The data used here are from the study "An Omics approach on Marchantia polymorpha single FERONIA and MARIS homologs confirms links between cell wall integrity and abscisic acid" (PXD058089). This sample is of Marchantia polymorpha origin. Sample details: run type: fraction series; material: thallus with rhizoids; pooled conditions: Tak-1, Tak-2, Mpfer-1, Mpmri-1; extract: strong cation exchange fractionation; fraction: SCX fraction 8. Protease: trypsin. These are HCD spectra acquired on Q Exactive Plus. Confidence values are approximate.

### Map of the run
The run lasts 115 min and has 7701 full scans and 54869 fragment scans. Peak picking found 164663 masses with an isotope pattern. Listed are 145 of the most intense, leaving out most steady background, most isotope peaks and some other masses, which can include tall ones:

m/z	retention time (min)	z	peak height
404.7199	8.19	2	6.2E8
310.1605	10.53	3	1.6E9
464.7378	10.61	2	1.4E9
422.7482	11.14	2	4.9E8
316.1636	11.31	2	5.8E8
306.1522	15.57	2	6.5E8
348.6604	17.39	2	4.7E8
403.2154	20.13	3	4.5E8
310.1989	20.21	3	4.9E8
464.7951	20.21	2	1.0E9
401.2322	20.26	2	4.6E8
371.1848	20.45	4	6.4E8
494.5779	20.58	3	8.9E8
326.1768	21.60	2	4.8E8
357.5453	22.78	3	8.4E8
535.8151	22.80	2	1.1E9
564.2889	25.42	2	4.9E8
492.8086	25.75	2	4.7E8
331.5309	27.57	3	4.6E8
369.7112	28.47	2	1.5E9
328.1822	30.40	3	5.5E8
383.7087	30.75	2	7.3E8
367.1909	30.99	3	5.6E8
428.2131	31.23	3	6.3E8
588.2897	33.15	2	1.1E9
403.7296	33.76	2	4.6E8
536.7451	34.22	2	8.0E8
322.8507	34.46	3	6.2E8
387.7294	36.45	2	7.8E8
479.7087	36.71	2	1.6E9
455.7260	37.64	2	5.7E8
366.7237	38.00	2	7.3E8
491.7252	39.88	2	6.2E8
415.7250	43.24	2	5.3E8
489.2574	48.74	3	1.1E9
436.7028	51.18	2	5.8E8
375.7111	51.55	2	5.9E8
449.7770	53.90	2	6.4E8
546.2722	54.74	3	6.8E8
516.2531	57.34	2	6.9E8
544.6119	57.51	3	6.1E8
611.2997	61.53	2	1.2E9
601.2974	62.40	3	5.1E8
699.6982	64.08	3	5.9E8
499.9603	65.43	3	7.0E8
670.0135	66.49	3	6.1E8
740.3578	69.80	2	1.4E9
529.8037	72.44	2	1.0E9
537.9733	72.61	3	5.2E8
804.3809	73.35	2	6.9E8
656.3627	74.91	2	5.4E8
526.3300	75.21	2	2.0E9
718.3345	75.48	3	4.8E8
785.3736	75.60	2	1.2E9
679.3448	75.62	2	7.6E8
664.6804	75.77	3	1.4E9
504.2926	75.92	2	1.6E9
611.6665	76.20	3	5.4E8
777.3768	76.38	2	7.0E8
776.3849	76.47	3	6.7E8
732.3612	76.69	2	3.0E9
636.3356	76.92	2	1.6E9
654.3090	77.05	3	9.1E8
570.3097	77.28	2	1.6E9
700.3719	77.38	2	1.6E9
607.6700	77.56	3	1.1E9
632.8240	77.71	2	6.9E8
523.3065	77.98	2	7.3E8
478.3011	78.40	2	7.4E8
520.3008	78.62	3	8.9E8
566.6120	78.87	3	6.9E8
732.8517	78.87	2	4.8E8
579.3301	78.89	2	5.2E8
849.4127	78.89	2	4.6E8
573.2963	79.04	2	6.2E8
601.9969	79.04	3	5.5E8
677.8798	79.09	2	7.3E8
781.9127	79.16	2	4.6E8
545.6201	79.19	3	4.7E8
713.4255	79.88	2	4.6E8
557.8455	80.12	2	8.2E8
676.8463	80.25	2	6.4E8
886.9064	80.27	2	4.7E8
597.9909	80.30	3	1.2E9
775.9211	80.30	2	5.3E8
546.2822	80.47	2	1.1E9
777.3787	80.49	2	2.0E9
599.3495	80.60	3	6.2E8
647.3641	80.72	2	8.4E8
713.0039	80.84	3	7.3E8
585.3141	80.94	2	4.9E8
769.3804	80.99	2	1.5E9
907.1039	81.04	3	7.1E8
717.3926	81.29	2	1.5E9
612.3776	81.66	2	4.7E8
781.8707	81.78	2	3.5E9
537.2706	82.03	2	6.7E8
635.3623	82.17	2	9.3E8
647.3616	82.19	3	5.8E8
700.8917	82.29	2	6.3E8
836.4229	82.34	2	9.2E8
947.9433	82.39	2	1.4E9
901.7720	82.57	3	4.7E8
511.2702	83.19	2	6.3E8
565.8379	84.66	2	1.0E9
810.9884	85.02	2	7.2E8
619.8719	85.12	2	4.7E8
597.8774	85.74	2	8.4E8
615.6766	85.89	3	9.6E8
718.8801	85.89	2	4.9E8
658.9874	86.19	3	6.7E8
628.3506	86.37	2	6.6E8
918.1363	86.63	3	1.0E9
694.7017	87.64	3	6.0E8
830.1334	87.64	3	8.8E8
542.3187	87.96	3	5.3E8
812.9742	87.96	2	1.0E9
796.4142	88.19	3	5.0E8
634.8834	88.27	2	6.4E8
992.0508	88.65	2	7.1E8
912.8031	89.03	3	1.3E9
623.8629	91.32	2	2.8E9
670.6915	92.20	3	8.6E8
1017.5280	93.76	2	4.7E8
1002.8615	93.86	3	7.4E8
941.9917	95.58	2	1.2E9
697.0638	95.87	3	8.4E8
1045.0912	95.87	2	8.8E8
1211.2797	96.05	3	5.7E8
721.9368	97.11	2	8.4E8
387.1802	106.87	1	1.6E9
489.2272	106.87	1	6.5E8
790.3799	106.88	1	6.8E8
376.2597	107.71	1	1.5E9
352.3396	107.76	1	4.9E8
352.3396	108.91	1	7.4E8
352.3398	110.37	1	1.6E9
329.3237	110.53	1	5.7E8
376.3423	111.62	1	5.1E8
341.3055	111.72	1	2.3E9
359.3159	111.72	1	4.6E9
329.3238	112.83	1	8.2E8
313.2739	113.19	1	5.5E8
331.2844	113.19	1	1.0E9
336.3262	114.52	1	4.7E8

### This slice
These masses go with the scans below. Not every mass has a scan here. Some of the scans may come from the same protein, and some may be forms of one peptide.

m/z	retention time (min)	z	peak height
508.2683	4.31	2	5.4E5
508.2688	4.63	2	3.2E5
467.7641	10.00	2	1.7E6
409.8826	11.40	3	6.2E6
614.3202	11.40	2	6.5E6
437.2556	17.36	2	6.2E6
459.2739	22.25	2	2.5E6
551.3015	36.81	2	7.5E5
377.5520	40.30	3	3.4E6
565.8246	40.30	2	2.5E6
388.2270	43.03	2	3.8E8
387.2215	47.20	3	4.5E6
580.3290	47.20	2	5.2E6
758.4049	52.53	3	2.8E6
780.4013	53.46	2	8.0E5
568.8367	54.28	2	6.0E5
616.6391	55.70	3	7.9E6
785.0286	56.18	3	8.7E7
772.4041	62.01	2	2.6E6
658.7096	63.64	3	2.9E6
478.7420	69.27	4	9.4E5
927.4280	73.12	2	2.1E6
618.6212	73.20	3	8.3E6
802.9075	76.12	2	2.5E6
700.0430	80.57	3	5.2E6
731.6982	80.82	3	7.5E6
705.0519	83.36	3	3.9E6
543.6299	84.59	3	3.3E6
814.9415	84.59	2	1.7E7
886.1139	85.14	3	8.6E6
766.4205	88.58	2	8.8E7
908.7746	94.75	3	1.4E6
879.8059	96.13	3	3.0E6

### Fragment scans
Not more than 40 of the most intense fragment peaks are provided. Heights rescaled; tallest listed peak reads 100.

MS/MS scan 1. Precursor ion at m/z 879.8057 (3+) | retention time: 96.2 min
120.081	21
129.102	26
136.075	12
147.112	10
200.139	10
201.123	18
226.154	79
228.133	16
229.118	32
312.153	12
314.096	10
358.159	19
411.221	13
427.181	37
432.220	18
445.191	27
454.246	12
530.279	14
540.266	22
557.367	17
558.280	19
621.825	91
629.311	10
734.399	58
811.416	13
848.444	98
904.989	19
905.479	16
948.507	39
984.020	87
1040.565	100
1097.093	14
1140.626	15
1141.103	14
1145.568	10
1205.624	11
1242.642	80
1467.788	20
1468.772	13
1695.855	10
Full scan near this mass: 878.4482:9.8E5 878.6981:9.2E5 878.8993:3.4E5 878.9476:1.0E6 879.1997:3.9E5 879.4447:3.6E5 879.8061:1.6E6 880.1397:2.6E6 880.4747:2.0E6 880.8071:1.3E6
Assignment: LDESIIASLPMPKPPAGFILDEAGR
Chance of being right: 0.90
Fragment matches:
120.081  immonium F
201.123  a2
226.154  internal PK
229.118  b2
358.159  b3
427.181  b4-H2O
432.220  y4
445.191  b4
454.246  internal PMPK
530.279  a5
540.266  b5-H2O
558.280  b5
621.825  y12 2+
734.399  y14 2+
811.416  b8-H2O
848.444  y16 2+
904.989  y17 2+
948.507  y18 2+
984.020  y19 2+
1040.565  y20 2+
1097.093  y21 2+
1140.626  y22 2+
1242.642  y12
1467.788  y14

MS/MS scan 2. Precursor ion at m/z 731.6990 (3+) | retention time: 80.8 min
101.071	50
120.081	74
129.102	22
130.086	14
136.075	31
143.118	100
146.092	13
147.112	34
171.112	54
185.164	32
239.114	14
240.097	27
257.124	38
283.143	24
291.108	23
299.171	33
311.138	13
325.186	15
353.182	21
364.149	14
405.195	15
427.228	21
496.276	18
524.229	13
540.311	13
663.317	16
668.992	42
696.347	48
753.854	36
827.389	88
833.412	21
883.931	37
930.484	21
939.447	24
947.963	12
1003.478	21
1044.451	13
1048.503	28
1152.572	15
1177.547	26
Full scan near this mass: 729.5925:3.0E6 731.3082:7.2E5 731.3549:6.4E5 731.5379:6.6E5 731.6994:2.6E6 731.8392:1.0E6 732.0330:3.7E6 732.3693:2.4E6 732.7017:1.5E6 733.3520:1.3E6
Assignment: AVQQIFDTLESQHAEYSVK
Chance of being right: 0.99
Fragment matches:
101.071  immonium Q
120.081  immonium F
129.102  y1-H2O
130.086  y1-NH3
136.075  immonium Y
143.118  a2
147.112  y1
171.112  b2
257.124  internal QQ
299.171  b3
364.149  internal FDT
427.228  b4
496.276  y4
540.311  b5
753.854  y13 2+
827.389  y14 2+
833.412  y7
883.931  y15 2+
939.447  y16-NH3 2+
947.963  y16 2+
1003.478  y17-NH3 2+
1048.503  y9
1177.547  y10

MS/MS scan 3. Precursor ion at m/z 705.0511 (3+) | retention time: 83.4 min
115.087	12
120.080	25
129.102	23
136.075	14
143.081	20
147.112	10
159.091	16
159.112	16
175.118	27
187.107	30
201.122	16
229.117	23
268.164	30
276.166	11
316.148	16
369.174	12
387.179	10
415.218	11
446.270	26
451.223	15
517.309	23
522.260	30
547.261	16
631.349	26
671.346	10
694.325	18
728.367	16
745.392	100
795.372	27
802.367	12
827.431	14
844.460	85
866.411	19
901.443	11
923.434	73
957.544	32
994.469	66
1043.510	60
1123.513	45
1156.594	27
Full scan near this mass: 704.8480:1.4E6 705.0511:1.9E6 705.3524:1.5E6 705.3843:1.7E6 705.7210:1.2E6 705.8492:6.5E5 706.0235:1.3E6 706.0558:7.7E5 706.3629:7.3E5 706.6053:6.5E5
Assignment: AAVDKWGTVDILVNNAGITR
Chance of being right: 0.99
Fragment matches:
115.087  a2
143.081  b2
159.091  immonium W
175.118  y1
201.122  internal TV
229.117  internal DI
276.166  y2
316.148  internal TVD
446.270  y4
517.309  y5
522.260  b10 2+
631.349  y6
671.346  b6
728.367  b7
745.392  y7
827.431  y8-NH3
844.460  y8
957.544  y9
1043.510  b10
1156.594  b11
Probably co-isolated: VSVEAGATFGWER [z=2] - b2 187.107, b4 415.218, y4 547.261, y5 694.325, y6 795.372, y7 866.411, y8 923.434, y9 994.469, y10 1123.513

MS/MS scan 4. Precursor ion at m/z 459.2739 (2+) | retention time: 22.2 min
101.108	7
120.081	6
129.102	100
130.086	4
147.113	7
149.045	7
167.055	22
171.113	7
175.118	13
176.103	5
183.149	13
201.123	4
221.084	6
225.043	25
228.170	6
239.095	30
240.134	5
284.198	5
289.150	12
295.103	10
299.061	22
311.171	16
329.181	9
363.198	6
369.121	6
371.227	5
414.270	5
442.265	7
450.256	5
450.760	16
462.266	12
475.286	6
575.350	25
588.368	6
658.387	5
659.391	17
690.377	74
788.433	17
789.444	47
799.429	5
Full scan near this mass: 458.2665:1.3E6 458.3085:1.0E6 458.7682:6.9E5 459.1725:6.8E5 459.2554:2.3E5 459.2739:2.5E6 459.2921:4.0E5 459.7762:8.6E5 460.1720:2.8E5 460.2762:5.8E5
Assignment: KVDLVTSR
Chance of being right: 0.99
Fragment matches:
101.108  a1
175.118  y1
228.170  b2
363.198  y3
450.760  prec-NH3 2+
462.266  y4
575.350  y5
690.377  y6
789.444  y7

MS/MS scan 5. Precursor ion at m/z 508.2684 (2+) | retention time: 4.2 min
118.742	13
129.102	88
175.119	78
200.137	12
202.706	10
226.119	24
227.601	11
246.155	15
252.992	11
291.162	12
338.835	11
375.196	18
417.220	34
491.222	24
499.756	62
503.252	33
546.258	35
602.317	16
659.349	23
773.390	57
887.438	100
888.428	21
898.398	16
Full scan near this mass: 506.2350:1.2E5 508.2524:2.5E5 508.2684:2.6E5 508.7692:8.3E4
Assignment: KNNLEAGNR
Chance of being right: 0.99
Fragment matches:
175.119  y1
226.119  b2-NH3
417.220  y4
499.756  prec-NH3 2+
546.258  y5
659.349  y6
773.390  y7
887.438  y8

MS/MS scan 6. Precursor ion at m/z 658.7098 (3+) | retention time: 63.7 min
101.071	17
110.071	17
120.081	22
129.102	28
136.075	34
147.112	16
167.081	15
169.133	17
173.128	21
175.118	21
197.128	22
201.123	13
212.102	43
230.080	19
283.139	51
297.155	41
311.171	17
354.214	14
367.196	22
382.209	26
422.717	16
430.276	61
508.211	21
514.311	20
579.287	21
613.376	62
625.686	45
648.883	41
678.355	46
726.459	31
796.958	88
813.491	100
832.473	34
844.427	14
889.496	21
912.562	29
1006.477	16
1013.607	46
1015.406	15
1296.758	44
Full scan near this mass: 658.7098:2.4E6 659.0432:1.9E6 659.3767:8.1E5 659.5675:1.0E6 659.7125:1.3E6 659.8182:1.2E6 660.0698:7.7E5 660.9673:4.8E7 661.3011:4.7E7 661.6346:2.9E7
Assignment: VPNAPAQPSVTVSIVNRPK
Chance of being right: 0.99
Fragment matches:
101.071  immonium Q
129.102  y1-H2O
147.112  y1
169.133  a2
173.128  internal VT-CO
197.128  b2
201.123  internal VT
212.102  internal PN
283.139  internal PNA
297.155  internal PAQ
311.171  b3
354.214  a4
382.209  b4
514.311  y4
579.287  internal PNAPAQ
613.376  y5
625.686  y18 3+
648.883  y12 2+
678.355  b7
726.459  y6
796.958  y15 2+
813.491  y7
832.473  y16 2+
844.427  b9-H2O
889.496  y17 2+
912.562  y8
1013.607  y9
1296.758  y12

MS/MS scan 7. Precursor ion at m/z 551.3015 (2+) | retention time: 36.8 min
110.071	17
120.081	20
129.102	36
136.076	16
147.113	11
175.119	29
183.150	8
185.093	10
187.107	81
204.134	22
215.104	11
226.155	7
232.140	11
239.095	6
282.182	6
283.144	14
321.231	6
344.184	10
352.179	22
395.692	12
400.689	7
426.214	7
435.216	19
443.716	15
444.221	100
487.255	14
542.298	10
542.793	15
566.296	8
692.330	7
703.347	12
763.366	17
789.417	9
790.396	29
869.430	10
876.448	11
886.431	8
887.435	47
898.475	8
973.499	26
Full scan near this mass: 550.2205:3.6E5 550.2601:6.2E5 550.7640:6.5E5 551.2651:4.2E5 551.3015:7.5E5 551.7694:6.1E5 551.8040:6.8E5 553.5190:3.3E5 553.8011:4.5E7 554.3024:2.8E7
Assignment: KPLALMEDGK
Chance of being right: 0.99
Fragment matches:
129.102  y1-H2O
147.113  y1
187.107  y2-NH3
204.134  y2
226.155  b2
282.182  internal PLA
321.231  b3-H2O
487.255  y9 2+
542.298  prec-H2O 2+
542.793  prec-NH3 2+
692.330  y6
763.366  y7
876.448  y8
898.475  b8
973.499  y9

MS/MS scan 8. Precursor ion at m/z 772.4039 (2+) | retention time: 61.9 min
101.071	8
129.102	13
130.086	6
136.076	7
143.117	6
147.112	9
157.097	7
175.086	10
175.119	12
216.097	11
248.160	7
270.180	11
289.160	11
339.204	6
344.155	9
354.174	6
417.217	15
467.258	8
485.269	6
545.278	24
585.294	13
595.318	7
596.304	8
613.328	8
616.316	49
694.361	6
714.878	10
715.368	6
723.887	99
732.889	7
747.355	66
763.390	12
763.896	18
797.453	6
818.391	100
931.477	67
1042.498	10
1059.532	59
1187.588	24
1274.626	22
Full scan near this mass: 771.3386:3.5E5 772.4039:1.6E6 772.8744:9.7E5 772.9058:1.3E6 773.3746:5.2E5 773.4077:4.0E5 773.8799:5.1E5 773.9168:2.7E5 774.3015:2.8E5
Assignment: VGLSQQLAMAQQNR
Chance of being right: 0.99
Fragment matches:
101.071  immonium Q
129.102  a2
157.097  b2
175.119  y1
216.097  internal SQ
270.180  b3
289.160  y2
339.204  b4-H2O
344.155  internal SQQ
417.217  y3
467.258  b5-H2O
485.269  b5
545.278  y4
595.318  b6-H2O
596.304  b6-NH3
613.328  b6
616.316  y5
694.361  y12 2+
747.355  y6
763.390  prec-H2O 2+
763.896  prec-NH3 2+
797.453  b8
818.391  y7
931.477  y8
1042.498  y9-NH3
1059.532  y9
1187.588  y10
1274.626  y11

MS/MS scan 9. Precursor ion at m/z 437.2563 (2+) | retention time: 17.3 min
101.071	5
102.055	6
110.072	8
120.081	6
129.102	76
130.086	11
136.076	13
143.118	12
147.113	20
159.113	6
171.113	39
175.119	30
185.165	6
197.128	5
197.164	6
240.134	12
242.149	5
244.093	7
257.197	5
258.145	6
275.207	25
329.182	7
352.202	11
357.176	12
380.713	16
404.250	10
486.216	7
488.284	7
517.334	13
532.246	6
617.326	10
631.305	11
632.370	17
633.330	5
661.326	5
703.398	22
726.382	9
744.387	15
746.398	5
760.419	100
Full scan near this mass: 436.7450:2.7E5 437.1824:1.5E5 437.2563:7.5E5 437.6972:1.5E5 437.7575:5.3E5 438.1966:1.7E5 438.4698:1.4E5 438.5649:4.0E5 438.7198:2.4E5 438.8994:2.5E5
Assignment: LGADIEKK
Chance of being right: 0.99
Fragment matches:
102.055  immonium E
129.102  y1-H2O
130.086  y1-NH3
143.118  a2
147.113  y1
171.113  b2
240.134  internal EK-H2O
242.149  b3
244.093  internal GAD
257.197  y2-H2O
258.145  internal EK
275.207  y2
329.182  a4
352.202  y6 2+
357.176  b4
380.713  y7 2+
404.250  y3
517.334  y4
703.398  y6
760.419  y7

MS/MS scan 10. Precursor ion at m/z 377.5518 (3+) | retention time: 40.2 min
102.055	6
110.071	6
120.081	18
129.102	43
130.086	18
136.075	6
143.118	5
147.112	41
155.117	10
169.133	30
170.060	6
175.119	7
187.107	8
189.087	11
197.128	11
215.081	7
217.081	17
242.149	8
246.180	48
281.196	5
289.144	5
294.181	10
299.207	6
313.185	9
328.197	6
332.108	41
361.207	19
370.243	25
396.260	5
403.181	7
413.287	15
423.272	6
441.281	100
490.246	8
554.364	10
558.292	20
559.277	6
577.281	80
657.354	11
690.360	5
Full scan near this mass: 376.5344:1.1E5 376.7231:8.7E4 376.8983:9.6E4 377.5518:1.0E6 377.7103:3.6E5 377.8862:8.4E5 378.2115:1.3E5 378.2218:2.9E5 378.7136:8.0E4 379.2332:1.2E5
Assignment: KGLAAISEDVK
Chance of being right: 0.99
Fragment matches:
102.055  immonium E
129.102  y1-H2O
130.086  y1-NH3
147.112  y1
189.087  internal SE-CO
217.081  internal SE
242.149  internal GLA
246.180  y2
281.196  b3-H2O
289.144  y5 2+
299.207  b3
313.185  internal GLAA
332.108  internal SED
361.207  y3
370.243  b4
413.287  a5
423.272  b5-H2O
441.281  b5
490.246  y4
554.364  b6
577.281  y5
690.360  y6

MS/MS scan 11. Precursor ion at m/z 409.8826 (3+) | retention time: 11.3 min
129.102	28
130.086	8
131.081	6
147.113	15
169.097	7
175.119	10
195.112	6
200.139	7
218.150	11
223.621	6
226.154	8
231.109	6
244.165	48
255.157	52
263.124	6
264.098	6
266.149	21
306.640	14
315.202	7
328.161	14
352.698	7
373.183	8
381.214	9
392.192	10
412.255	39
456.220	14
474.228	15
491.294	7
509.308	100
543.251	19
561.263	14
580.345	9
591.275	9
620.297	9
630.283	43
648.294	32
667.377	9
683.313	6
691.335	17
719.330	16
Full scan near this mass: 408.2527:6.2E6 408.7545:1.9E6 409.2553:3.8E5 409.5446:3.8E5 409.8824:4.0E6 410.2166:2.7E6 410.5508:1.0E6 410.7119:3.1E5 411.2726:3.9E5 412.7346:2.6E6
Assignment: RESTSSAPPAPK
Chance of being right: 0.99
Fragment matches:
129.102  y1-H2O
130.086  y1-NH3
147.113  y1
169.097  internal AP
195.112  internal PP
226.154  y2-H2O
244.165  y2
255.157  y5 2+
266.149  internal APP
315.202  y3
373.183  b3
412.255  y4
456.220  b4-H2O
474.228  b4
509.308  y5
543.251  b5-H2O
561.263  b5
580.345  y6
620.297  a6
630.283  b6-H2O
648.294  b6
667.377  y7
691.335  a7
719.330  b7

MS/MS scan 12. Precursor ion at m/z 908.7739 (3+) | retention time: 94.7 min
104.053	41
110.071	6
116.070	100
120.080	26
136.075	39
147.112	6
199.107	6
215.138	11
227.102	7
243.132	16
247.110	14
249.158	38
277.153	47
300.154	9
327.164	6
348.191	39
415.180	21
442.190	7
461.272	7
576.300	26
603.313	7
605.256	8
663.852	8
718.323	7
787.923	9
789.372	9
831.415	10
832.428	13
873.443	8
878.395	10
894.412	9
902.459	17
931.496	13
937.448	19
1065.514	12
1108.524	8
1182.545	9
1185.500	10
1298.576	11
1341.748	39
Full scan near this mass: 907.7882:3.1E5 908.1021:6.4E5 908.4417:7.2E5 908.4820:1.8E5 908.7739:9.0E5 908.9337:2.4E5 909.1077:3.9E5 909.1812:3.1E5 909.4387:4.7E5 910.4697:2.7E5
Assignment: YLALDPSAAYITGQC(+57.02)LHINGGM(+15.99)LMP via the M+2 peak
Chance of being right: 0.60
Lower-ranked matches: YLALDPSAAYITGQC(+57.02)LHIN(+0.98)GGM(+15.99)LMP via the M+1 peak - 0.20; YLALDPSAAYITGQC(+57.02)LH(+15.99)INGGMLMP via the M+2 peak - 0.05
Fragment matches for the leading candidate:
104.053  immonium M
110.071  immonium H
116.070  y1
136.075  immonium Y
215.138  internal IT
247.110  y2
249.158  a2
277.153  b2
300.154  internal ALD
327.164  internal PSAA
348.191  b3
461.272  b4
576.300  b5
603.313  internal PSAAYI
831.415  b8
902.459  b9
937.448  y17-H2O 2+
1065.514  b10
1108.524  b21 2+

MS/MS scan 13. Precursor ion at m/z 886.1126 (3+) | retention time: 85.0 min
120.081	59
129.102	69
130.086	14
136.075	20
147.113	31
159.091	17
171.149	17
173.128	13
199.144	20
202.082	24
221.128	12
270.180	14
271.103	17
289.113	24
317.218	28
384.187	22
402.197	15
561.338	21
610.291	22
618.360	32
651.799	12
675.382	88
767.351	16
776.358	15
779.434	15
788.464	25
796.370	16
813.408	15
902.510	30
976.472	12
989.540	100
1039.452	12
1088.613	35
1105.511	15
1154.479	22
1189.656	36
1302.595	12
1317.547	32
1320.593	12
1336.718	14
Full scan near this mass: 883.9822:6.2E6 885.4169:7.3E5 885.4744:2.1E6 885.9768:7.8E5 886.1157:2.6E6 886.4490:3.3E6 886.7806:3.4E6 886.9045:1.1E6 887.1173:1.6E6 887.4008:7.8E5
Assignment: SNSLKPADYEGGTFTVSNLGGPFGIK
Chance of being right: 0.99
Fragment matches:
120.081  immonium F
129.102  y1-H2O
130.086  y1-NH3
136.075  immonium Y
147.113  y1
202.082  b2
271.103  b3-H2O
289.113  b3
317.218  y3
384.187  b4-H2O
402.197  b4
561.338  y5
618.360  y6
651.799  b13-H2O 2+
675.382  y7
788.464  y8
813.408  b8
902.510  y9
976.472  b9
989.540  y10
1088.613  y11
1105.511  b10
1189.656  y12
1302.595  b13-H2O
1320.593  b13
1336.718  y13

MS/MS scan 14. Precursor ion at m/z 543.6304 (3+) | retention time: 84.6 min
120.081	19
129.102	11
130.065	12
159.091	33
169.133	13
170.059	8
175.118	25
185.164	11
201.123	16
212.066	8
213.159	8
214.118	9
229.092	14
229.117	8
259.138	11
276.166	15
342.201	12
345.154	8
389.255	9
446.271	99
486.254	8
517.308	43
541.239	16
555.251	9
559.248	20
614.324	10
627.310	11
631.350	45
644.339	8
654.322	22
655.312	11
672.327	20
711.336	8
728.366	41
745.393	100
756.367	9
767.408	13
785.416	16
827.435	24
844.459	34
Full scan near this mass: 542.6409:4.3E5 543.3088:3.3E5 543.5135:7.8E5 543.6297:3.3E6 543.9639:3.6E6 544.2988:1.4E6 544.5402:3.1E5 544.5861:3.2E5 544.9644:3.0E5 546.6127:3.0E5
Against scan 3, the neutral mass is about 484.26 Da lighter. The peaks in common include that scan's y1, y2, y4, y5, y6, y7 and y8. Moved by the same mass: that scan's b10 to 559.248 (b5 here), b11 to 672.327 (b6 here).
Assignment: WGTVDILVNNAGITR
Chance of being right: 0.99
Fragment matches:
159.091  immonium W
175.118  y1
185.164  internal LV-CO
201.123  internal TV
213.159  internal LV
214.118  internal VN
229.092  internal NN
229.117  internal DI
259.138  y2-NH3
276.166  y2
342.201  internal DIL
345.154  b3
446.271  y4
517.308  y5
541.239  b5-H2O
559.248  b5
614.324  y6-NH3
631.350  y6
644.339  a6
654.322  b6-H2O
672.327  b6
728.366  y7-NH3
745.393  y7
767.408  b7-H2O
785.416  b7
827.435  y8-NH3
844.459  y8

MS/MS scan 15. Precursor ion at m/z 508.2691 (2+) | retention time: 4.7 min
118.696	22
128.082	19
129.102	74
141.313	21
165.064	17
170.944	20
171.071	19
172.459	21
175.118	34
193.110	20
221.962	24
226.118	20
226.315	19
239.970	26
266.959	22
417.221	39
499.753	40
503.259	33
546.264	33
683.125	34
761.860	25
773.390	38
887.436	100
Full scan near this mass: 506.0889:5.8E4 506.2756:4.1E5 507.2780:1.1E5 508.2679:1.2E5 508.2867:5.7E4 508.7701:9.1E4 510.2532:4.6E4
Same precursor as scan 5. Shared peaks include scan 5's y1, y4, y5, y7 and y8.
Assignment: KNNLEAGNR
Chance of being right: 0.99
Fragment matches:
175.118  y1
226.118  b2-NH3
417.221  y4
499.753  prec-NH3 2+
546.264  y5
773.390  y7
887.436  y8

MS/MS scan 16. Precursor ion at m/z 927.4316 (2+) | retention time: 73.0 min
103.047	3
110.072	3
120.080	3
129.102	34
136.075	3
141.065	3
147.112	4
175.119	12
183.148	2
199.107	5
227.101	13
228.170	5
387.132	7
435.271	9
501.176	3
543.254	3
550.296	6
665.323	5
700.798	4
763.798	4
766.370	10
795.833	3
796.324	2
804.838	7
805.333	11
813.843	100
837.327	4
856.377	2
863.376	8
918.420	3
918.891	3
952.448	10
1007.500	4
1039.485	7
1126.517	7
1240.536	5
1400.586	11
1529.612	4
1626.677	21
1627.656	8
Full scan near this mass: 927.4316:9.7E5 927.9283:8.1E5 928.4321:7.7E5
Assignment: KVPEC(+57.02)NSSWTDDFIR
Chance of being right: 0.99
Fragment matches:
120.080  immonium F
175.119  y1
199.107  internal PE-CO
227.101  internal PE
228.170  b2
387.132  internal PEC(+57.02)
435.271  y3
501.176  internal PEC(+57.02)N
550.296  y4
665.323  y5
700.798  y11 2+
766.370  y6
804.838  y13-H2O 2+
805.333  y13-NH3 2+
813.843  y13 2+
863.376  y14 2+
918.420  prec-H2O 2+
952.448  y7
1039.485  y8
1126.517  y9
1400.586  y11
1626.677  y13

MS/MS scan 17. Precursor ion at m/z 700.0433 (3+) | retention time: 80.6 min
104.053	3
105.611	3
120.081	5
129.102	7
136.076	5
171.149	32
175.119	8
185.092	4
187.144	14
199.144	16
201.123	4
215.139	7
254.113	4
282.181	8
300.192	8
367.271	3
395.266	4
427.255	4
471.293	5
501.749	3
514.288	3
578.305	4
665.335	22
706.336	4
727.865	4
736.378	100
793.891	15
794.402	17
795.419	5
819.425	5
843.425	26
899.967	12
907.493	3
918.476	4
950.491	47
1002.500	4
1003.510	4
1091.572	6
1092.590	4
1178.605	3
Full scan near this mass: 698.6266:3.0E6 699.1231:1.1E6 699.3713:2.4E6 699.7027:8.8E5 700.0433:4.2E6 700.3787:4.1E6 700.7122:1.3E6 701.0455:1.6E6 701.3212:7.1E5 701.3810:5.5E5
Assignment: VVTIVDPATQRPLEC(+57.02)MIR
Chance of being right: 0.90
Fragment matches:
104.053  immonium M
171.149  a2
175.119  y1
187.144  internal TI-CO
199.144  b2
201.123  internal VT
215.139  internal TI
282.181  b3-H2O
300.192  b3
395.266  b4-H2O
727.865  y12-NH3 2+
736.378  y12 2+
793.891  y13 2+
843.425  y14 2+
899.967  y15 2+
950.491  y16 2+

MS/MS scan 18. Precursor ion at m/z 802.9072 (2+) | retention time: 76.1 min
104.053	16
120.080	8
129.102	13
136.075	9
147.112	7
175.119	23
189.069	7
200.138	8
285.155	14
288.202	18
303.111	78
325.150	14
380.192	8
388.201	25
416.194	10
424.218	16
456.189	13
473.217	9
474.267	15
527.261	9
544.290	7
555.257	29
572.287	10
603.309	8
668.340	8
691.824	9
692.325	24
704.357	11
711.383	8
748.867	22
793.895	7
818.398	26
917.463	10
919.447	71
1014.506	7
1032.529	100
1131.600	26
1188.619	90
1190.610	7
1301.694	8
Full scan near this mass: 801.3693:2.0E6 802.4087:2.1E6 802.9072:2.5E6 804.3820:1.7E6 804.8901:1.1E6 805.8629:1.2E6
Assignment: MGNLGVLTNTEGEIR via the M+1 peak
Chance of being right: 0.99
Fragment matches:
104.053  immonium M
175.119  y1
189.069  b2
285.155  internal GNL
288.202  y2
303.111  b3
388.201  a4
416.194  b4
456.189  b5-NH3
473.217  b5
474.267  y4
544.290  a6
555.257  b6-NH3
572.287  b6
603.309  y5
668.340  b7-NH3
704.357  y6
793.895  prec-NH3 2+
818.398  y7
919.447  y8
1032.529  y9
1131.600  y10
1188.619  y11
1301.694  y12

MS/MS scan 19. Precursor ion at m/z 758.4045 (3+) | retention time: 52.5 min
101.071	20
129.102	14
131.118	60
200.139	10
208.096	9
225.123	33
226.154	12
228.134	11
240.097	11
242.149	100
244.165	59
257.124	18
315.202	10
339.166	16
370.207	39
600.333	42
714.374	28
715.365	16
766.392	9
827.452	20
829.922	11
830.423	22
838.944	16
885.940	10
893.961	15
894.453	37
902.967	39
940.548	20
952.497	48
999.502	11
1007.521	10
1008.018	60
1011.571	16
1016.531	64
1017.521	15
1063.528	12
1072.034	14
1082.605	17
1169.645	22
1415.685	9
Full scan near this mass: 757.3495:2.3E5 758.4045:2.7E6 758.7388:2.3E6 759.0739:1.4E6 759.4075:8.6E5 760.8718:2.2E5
Assignment: LQQVQQQNHSAALLNPTSAPK
Chance of being right: 0.99
Fragment matches:
101.071  immonium Q
129.102  y1-H2O
200.139  internal QV-CO
225.123  b2-NH3
226.154  y2-H2O
228.134  internal QV
242.149  b2
244.165  y2
257.124  internal QQ
315.202  y3
370.207  b3
600.333  y6
714.374  y7
715.365  b13-NH3 2+
766.392  y15-NH3 2+
827.452  y8
829.922  y16-H2O 2+
830.423  y16-NH3 2+
838.944  y16 2+
893.961  y17-H2O 2+
894.453  y17-NH3 2+
902.967  y17 2+
940.548  y9
952.497  y18 2+
1007.521  y19-H2O 2+
1008.018  y19-NH3 2+
1011.571  y10
1016.531  y19 2+
1072.034  y20-NH3 2+
1082.605  y11
1169.645  y12

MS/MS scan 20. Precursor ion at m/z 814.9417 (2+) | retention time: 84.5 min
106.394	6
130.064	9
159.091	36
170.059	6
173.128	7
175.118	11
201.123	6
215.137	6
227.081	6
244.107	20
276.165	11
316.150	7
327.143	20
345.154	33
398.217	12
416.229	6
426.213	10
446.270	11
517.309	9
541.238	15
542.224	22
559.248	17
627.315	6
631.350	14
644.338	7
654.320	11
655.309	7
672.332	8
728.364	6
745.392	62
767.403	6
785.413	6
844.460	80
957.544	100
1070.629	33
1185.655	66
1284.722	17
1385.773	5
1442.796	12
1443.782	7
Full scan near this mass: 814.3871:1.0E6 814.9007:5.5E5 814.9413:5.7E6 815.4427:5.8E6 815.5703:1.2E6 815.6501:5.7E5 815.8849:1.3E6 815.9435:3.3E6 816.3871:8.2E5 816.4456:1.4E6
The same neutral mass as scan 14, in a different charge state and at about the same time. The peaks in common include that scan's b7, y1, y2, y4, y5, y6, y7 and y8.
Assignment: WGTVDILVNNAGITR
Chance of being right: 0.99
Fragment matches:
159.091  immonium W
173.128  internal TV-CO
175.118  y1
201.123  internal TV
215.137  internal IT
244.107  b2
276.165  y2
316.150  internal TVD
327.143  b3-H2O
345.154  b3
426.213  b4-H2O
446.270  y4
517.309  y5
541.238  b5-H2O
559.248  b5
631.350  y6
644.338  a6
654.320  b6-H2O
672.332  b6
728.364  y7-NH3
745.392  y7
767.403  b7-H2O
785.413  b7
844.460  y8
957.544  y9
1070.629  y10
1185.655  y11
1284.722  y12
1385.773  y13
1442.796  y14

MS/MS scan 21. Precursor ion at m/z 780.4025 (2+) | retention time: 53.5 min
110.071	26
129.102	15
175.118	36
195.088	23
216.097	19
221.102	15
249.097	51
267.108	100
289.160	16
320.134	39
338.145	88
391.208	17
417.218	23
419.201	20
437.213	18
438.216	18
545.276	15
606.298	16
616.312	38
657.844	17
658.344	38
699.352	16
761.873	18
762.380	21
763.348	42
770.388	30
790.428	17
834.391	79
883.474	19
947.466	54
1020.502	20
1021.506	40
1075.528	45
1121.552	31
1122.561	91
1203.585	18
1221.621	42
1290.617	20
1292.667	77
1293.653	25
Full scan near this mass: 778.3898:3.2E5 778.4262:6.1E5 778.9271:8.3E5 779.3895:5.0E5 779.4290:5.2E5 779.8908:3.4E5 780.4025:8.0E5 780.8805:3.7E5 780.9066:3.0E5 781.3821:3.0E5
Relative to scan 8, this peptide measures about 16.00 Da heavier. Shared peaks include scan 8's y1, y2, y3, y4 and y5. Moved by the same mass: scan 8's y6 to 763.348, y7 to 834.391, y8 to 947.466, y9 to 1075.528, y10 to 1203.585.
Assignment: VGLSQQLAM(+15.99)AQQNR
Chance of being right: 0.99
Fragment matches:
129.102  a2
175.118  y1
289.160  y2
417.218  y3
545.276  y4
616.312  y5
699.352  y6-CH4SO
763.348  y6
770.388  y7-CH4SO
834.391  y7
883.474  y8-CH4SO
947.466  y8
1075.528  y9
1203.585  y10
1290.617  y11

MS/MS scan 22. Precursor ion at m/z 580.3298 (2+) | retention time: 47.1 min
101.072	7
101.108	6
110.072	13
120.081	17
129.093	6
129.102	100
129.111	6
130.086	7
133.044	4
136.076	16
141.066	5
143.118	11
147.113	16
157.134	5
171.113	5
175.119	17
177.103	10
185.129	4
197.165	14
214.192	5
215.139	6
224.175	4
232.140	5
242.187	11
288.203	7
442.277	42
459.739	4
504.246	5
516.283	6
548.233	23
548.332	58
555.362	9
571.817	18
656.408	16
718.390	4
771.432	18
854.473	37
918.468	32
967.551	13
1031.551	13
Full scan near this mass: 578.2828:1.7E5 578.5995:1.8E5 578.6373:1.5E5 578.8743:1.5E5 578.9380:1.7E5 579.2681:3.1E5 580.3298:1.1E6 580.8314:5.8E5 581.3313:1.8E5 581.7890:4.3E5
Assignment: KIM(+15.99)DTIPLGR
Chance of being right: 0.99
Fragment matches:
101.108  a1
175.119  y1
214.192  a2
224.175  b2-H2O
232.140  y2
242.187  b2
442.277  y4
459.739  y8 2+
504.246  b4
516.283  y9 2+
548.332  prec-CH4SO 2+
555.362  y5
571.817  prec-NH3 2+
656.408  y6
718.390  b6
771.432  y7
854.473  y8-CH4SO
918.468  y8
967.551  y9-CH4SO
1031.551  y9

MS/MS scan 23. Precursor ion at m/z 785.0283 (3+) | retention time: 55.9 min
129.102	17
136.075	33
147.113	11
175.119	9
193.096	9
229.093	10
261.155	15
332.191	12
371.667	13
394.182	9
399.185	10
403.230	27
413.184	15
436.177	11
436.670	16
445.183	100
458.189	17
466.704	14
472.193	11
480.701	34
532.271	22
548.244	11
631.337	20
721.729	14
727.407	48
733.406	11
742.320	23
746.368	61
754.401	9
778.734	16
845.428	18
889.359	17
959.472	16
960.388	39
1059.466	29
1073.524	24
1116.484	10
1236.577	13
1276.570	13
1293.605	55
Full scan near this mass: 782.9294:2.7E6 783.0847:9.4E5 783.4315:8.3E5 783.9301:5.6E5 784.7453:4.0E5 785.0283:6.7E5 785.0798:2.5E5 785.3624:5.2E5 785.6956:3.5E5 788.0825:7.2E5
Assignment: not identified
Part of the spectrum fits: AGGHAFSNM(+15.99)AVGYNNVDVEAANK [z=3] - y1 147.113, y2 261.155, y3 332.191, b5 394.182, y4 403.230, y5 532.271, y6 631.337, y7 746.368, b9 889.359, b11 1059.466, y10 1073.524, b12 1116.484, y11 1236.577, y12 1293.605

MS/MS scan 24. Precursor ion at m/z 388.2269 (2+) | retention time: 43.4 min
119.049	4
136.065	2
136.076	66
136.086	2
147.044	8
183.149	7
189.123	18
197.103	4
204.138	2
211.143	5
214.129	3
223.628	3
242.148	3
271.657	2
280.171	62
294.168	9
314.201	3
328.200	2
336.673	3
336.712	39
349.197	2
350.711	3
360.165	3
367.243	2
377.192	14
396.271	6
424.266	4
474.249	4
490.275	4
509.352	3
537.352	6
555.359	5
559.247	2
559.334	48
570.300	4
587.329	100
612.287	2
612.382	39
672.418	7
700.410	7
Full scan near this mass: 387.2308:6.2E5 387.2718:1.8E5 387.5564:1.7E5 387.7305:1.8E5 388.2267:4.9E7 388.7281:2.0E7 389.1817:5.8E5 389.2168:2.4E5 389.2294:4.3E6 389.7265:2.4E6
Assignment: no confident match

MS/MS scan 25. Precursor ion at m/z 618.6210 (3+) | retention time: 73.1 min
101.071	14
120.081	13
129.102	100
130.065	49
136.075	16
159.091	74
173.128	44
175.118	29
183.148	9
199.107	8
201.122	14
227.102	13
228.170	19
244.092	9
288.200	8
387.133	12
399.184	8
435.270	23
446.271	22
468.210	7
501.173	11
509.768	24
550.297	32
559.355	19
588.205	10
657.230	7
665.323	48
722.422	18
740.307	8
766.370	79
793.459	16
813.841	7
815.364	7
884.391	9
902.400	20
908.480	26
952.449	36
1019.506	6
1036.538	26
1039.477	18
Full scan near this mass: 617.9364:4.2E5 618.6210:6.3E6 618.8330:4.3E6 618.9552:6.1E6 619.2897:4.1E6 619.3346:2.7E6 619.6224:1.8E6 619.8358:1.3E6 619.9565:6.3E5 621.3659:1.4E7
The same neutral mass as scan 16, in a different charge state and at about the same time. Shared peaks include scan 16's y1, y3, y4, y5, y6, y7, y8 and y13 2+.
Assignment: KVPEC(+57.02)NSSWTDDFIR
Chance of being right: 0.99
Fragment matches:
120.081  immonium F
159.091  immonium W
175.118  y1
199.107  internal PE-CO
227.102  internal PE
228.170  b2
288.200  y2
387.133  internal PEC(+57.02)
399.184  b7-H2O 2+
435.270  y3
468.210  y7-NH3 2+
501.173  internal PEC(+57.02)N
550.297  y4
588.205  internal PEC(+57.02)NS
665.323  y5
766.370  y6
813.841  y13 2+
815.364  b7
884.391  b8-H2O
902.400  b8
952.449  y7
1039.477  y8
Probably co-isolated: SIQDAYISAIR [z=2] - b2 201.122, y4 446.271, y5 559.355, y7 793.459, y8 908.480, y9 1036.538

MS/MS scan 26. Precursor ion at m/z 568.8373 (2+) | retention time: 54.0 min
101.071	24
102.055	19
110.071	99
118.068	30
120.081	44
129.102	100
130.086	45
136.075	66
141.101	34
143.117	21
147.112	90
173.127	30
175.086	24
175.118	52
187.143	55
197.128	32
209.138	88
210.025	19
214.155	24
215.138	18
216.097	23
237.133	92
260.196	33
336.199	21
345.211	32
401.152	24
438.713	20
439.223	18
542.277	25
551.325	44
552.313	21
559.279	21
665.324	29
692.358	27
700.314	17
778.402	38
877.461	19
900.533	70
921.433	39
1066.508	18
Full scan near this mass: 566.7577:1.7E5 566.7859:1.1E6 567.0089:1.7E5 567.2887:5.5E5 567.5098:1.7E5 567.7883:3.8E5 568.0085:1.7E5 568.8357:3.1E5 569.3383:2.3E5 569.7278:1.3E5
Assignment: HVVEAELVLK
Chance of being right: 0.99
Fragment matches:
102.055  immonium E
110.071  immonium H
129.102  y1-H2O
130.086  y1-NH3
147.112  y1
209.138  a2
237.133  b2
260.196  y2
336.199  b3
665.324  b6
778.402  b7
877.461  b8
900.533  y8

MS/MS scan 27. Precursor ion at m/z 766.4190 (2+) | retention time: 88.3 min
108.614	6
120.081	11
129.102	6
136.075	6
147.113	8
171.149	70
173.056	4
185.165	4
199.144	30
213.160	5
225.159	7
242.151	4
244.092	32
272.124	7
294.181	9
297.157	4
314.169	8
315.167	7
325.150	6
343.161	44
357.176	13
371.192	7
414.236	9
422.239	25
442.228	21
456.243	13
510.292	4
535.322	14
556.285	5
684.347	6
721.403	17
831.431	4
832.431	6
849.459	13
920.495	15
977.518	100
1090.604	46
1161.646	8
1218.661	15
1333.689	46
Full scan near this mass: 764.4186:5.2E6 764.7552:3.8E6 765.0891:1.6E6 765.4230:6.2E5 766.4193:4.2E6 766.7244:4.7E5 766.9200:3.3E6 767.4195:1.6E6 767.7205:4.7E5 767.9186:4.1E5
Assignment: VVDGAIGAQWLGAFK
Chance of being right: 0.99
Fragment matches:
120.081  immonium F
129.102  y1-H2O
147.113  y1
171.149  a2
173.056  internal DG
199.144  b2
242.151  internal GAI
244.092  internal DGA
272.124  internal VDG
294.181  y2
314.169  b3
343.161  internal VDGA
357.176  internal DGAI
371.192  b4
414.236  a5
422.239  y4
442.228  b5
535.322  y5
721.403  y6
832.431  y7-NH3
849.459  y7
920.495  y8
977.518  y9
1090.604  y10
1161.646  y11
1218.661  y12
1333.689  y13

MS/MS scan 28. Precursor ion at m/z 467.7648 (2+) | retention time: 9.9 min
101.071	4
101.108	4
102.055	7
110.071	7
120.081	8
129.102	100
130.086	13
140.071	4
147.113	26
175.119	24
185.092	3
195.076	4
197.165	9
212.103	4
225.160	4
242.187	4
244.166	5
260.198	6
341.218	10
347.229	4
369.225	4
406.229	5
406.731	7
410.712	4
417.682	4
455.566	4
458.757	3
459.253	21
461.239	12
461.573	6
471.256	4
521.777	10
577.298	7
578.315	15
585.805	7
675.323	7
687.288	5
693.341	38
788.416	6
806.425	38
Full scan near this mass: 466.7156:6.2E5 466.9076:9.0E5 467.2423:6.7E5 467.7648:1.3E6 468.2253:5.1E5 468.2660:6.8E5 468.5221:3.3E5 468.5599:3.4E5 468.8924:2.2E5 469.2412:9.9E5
Assignment: KLDSGSSLK
Chance of being right: 0.99
Fragment matches:
101.108  a1
129.102  y1-H2O
130.086  y1-NH3
147.113  y1
225.160  b2-NH3
242.187  b2
260.198  y2
347.229  y3
458.757  prec-H2O 2+
459.253  prec-NH3 2+
578.315  y6
693.341  y7
788.416  b8
806.425  y8

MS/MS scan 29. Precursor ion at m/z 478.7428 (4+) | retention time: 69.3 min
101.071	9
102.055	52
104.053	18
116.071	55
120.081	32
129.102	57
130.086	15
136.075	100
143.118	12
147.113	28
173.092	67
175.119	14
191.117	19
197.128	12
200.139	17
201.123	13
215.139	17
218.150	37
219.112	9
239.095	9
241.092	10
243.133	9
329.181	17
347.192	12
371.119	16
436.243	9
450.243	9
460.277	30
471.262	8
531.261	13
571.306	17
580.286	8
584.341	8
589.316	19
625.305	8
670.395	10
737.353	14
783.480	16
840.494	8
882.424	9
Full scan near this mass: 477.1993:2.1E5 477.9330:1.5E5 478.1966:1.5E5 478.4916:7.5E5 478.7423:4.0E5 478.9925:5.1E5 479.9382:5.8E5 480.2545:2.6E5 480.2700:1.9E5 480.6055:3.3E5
Assignment: AKDDKIEVMEYELEAK via the M+1 peak
Chance of being right: 0.99
Fragment matches:
102.055  immonium E
104.053  immonium M
129.102  y1-H2O
130.086  y1-NH3
136.075  immonium Y
147.113  y1
200.139  b2
201.123  y2-NH3
215.139  internal IE-CO
218.150  y2
243.133  internal IE
329.181  y3-H2O
347.192  y3
450.243  b8 2+
460.277  y4
571.306  y5-H2O
580.286  b10 2+
589.316  y5

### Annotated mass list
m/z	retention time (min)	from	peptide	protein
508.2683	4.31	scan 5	KNNLEAGNR	Kinesin motor domain-containing protein (A0A176W369)
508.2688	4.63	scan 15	KNNLEAGNR	Kinesin motor domain-containing protein (A0A176W369)
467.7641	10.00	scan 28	KLDSGSSLK	Uncharacterized protein (A0A176W3L1)
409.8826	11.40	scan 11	RESTSSAPPAPK	Acetyltransferase component of pyruvate dehydrogenase complex (A0A176WJT1)
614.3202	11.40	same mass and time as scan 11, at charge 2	RESTSSAPPAPK	Acetyltransferase component of pyruvate dehydrogenase complex (A0A176WJT1)
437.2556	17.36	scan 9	LGADIEKK	3-oxoacyl-[acyl-carrier-protein] reductase (A0A176WM52)
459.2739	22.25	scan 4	KVDLVTSR	Kinesin motor domain-containing protein (A0A176W369)
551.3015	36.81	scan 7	KPLALMEDGK	Kinesin motor domain-containing protein (A0A176W369)
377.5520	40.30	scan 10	KGLAAISEDVK	Acetyltransferase component of pyruvate dehydrogenase complex (A0A176WJT1)
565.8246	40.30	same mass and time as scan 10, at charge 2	KGLAAISEDVK	Acetyltransferase component of pyruvate dehydrogenase complex (A0A176WJT1)
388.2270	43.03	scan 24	unassigned	-
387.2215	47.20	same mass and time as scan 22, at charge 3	KIM(+15.99)DTIPLGR	3-oxoacyl-[acyl-carrier-protein] reductase (A0A176WM52)
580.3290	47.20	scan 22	KIM(+15.99)DTIPLGR	3-oxoacyl-[acyl-carrier-protein] reductase (A0A176WM52)
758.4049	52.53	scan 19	LQQVQQQNHSAALLNPTSAPK	NOT2/NOT3/NOT5 C-terminal domain-containing protein (A0A176WQA9)
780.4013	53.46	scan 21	VGLSQQLAM(+15.99)AQQNR	NOT2/NOT3/NOT5 C-terminal domain-containing protein (A0A176WQA9)
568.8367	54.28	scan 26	HVVEAELVLK	Kinesin motor domain-containing protein (A0A176W369)
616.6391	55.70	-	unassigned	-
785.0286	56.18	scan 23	unassigned	-
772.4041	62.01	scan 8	VGLSQQLAMAQQNR	NOT2/NOT3/NOT5 C-terminal domain-containing protein (A0A176WQA9)
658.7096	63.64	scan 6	VPNAPAQPSVTVSIVNRPK	NOT2/NOT3/NOT5 C-terminal domain-containing protein (A0A176WQA9)
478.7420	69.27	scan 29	AKDDKIEVMEYELEAK via the M+1 peak	Kinesin motor domain-containing protein (A0A176W369)
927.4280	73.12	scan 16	KVPEC(+57.02)NSSWTDDFIR	Acetyltransferase component of pyruvate dehydrogenase complex (A0A176WJT1)
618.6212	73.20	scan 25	KVPEC(+57.02)NSSWTDDFIR	Acetyltransferase component of pyruvate dehydrogenase complex (A0A176WJT1)
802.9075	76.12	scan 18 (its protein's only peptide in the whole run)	MGNLGVLTNTEGEIR via the M+1 peak	a variant or close relative of Peroxidase (A0A176W6N3) (rests on one peptide)
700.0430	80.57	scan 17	VVTIVDPATQRPLEC(+57.02)MIR	Uncharacterized protein (A0A176W3L1)
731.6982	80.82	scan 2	AVQQIFDTLESQHAEYSVK	Kinesin motor domain-containing protein (A0A176W369)
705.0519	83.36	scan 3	AAVDKWGTVDILVNNAGITR	3-oxoacyl-[acyl-carrier-protein] reductase (A0A176WM52)
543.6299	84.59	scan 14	WGTVDILVNNAGITR	3-oxoacyl-[acyl-carrier-protein] reductase (A0A176WM52)
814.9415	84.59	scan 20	WGTVDILVNNAGITR	3-oxoacyl-[acyl-carrier-protein] reductase (A0A176WM52)
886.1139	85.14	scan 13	SNSLKPADYEGGTFTVSNLGGPFGIK	Acetyltransferase component of pyruvate dehydrogenase complex (A0A176WJT1)
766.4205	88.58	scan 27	VVDGAIGAQWLGAFK	Acetyltransferase component of pyruvate dehydrogenase complex (A0A176WJT1)
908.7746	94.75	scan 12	YLALDPSAAYITGQC(+57.02)LHINGGM(+15.99)LMP via the M+2 peak (modification uncertain)	3-oxoacyl-[acyl-carrier-protein] reductase (A0A176WM52)
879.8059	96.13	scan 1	LDESIIASLPMPKPPAGFILDEAGR	Uncharacterized protein (A0A176W3L1)

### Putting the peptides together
- Scans 1, 17 and 28: 3 peptides of Uncharacterized protein (AXG93_2520s1200, A0A176W3L1). These scans cover residues 84-117 and 128-145 of its 323 residues.
- Scans 2, 4, 5, 7, 15, 26 and 29: 6 peptides of Kinesin motor domain-containing protein (AXG93_4413s1040, A0A176W369). These scans cover residues 132-150, 180-189, 412-427, 525-533, 640-649 and 749-756 of its 1016 residues.
- Scans 3, 9, 12, 14, 20 and 22: 5 peptides of 3-oxoacyl-[acyl-carrier-protein] reductase (AXG93_1593s1770, A0A176WM52). These scans cover residues 170-189, 290-306 and 319-343 of its 343 residues.
- Scans 6, 8, 19 and 21: 3 peptides of NOT2/NOT3/NOT5 C-terminal domain-containing protein (AXG93_1299s1050, A0A176WQA9). These scans cover residues 386-404, 485-498 and 571-591 of its 945 residues.
- Scans 10, 11, 13, 16, 25 and 27: 5 peptides of Acetyltransferase component of pyruvate dehydrogenase complex (AXG93_3822s1260, A0A176WJT1). These scans cover residues 417-428, 579-593, 621-631, 639-664 and 712-726 of its 737 residues.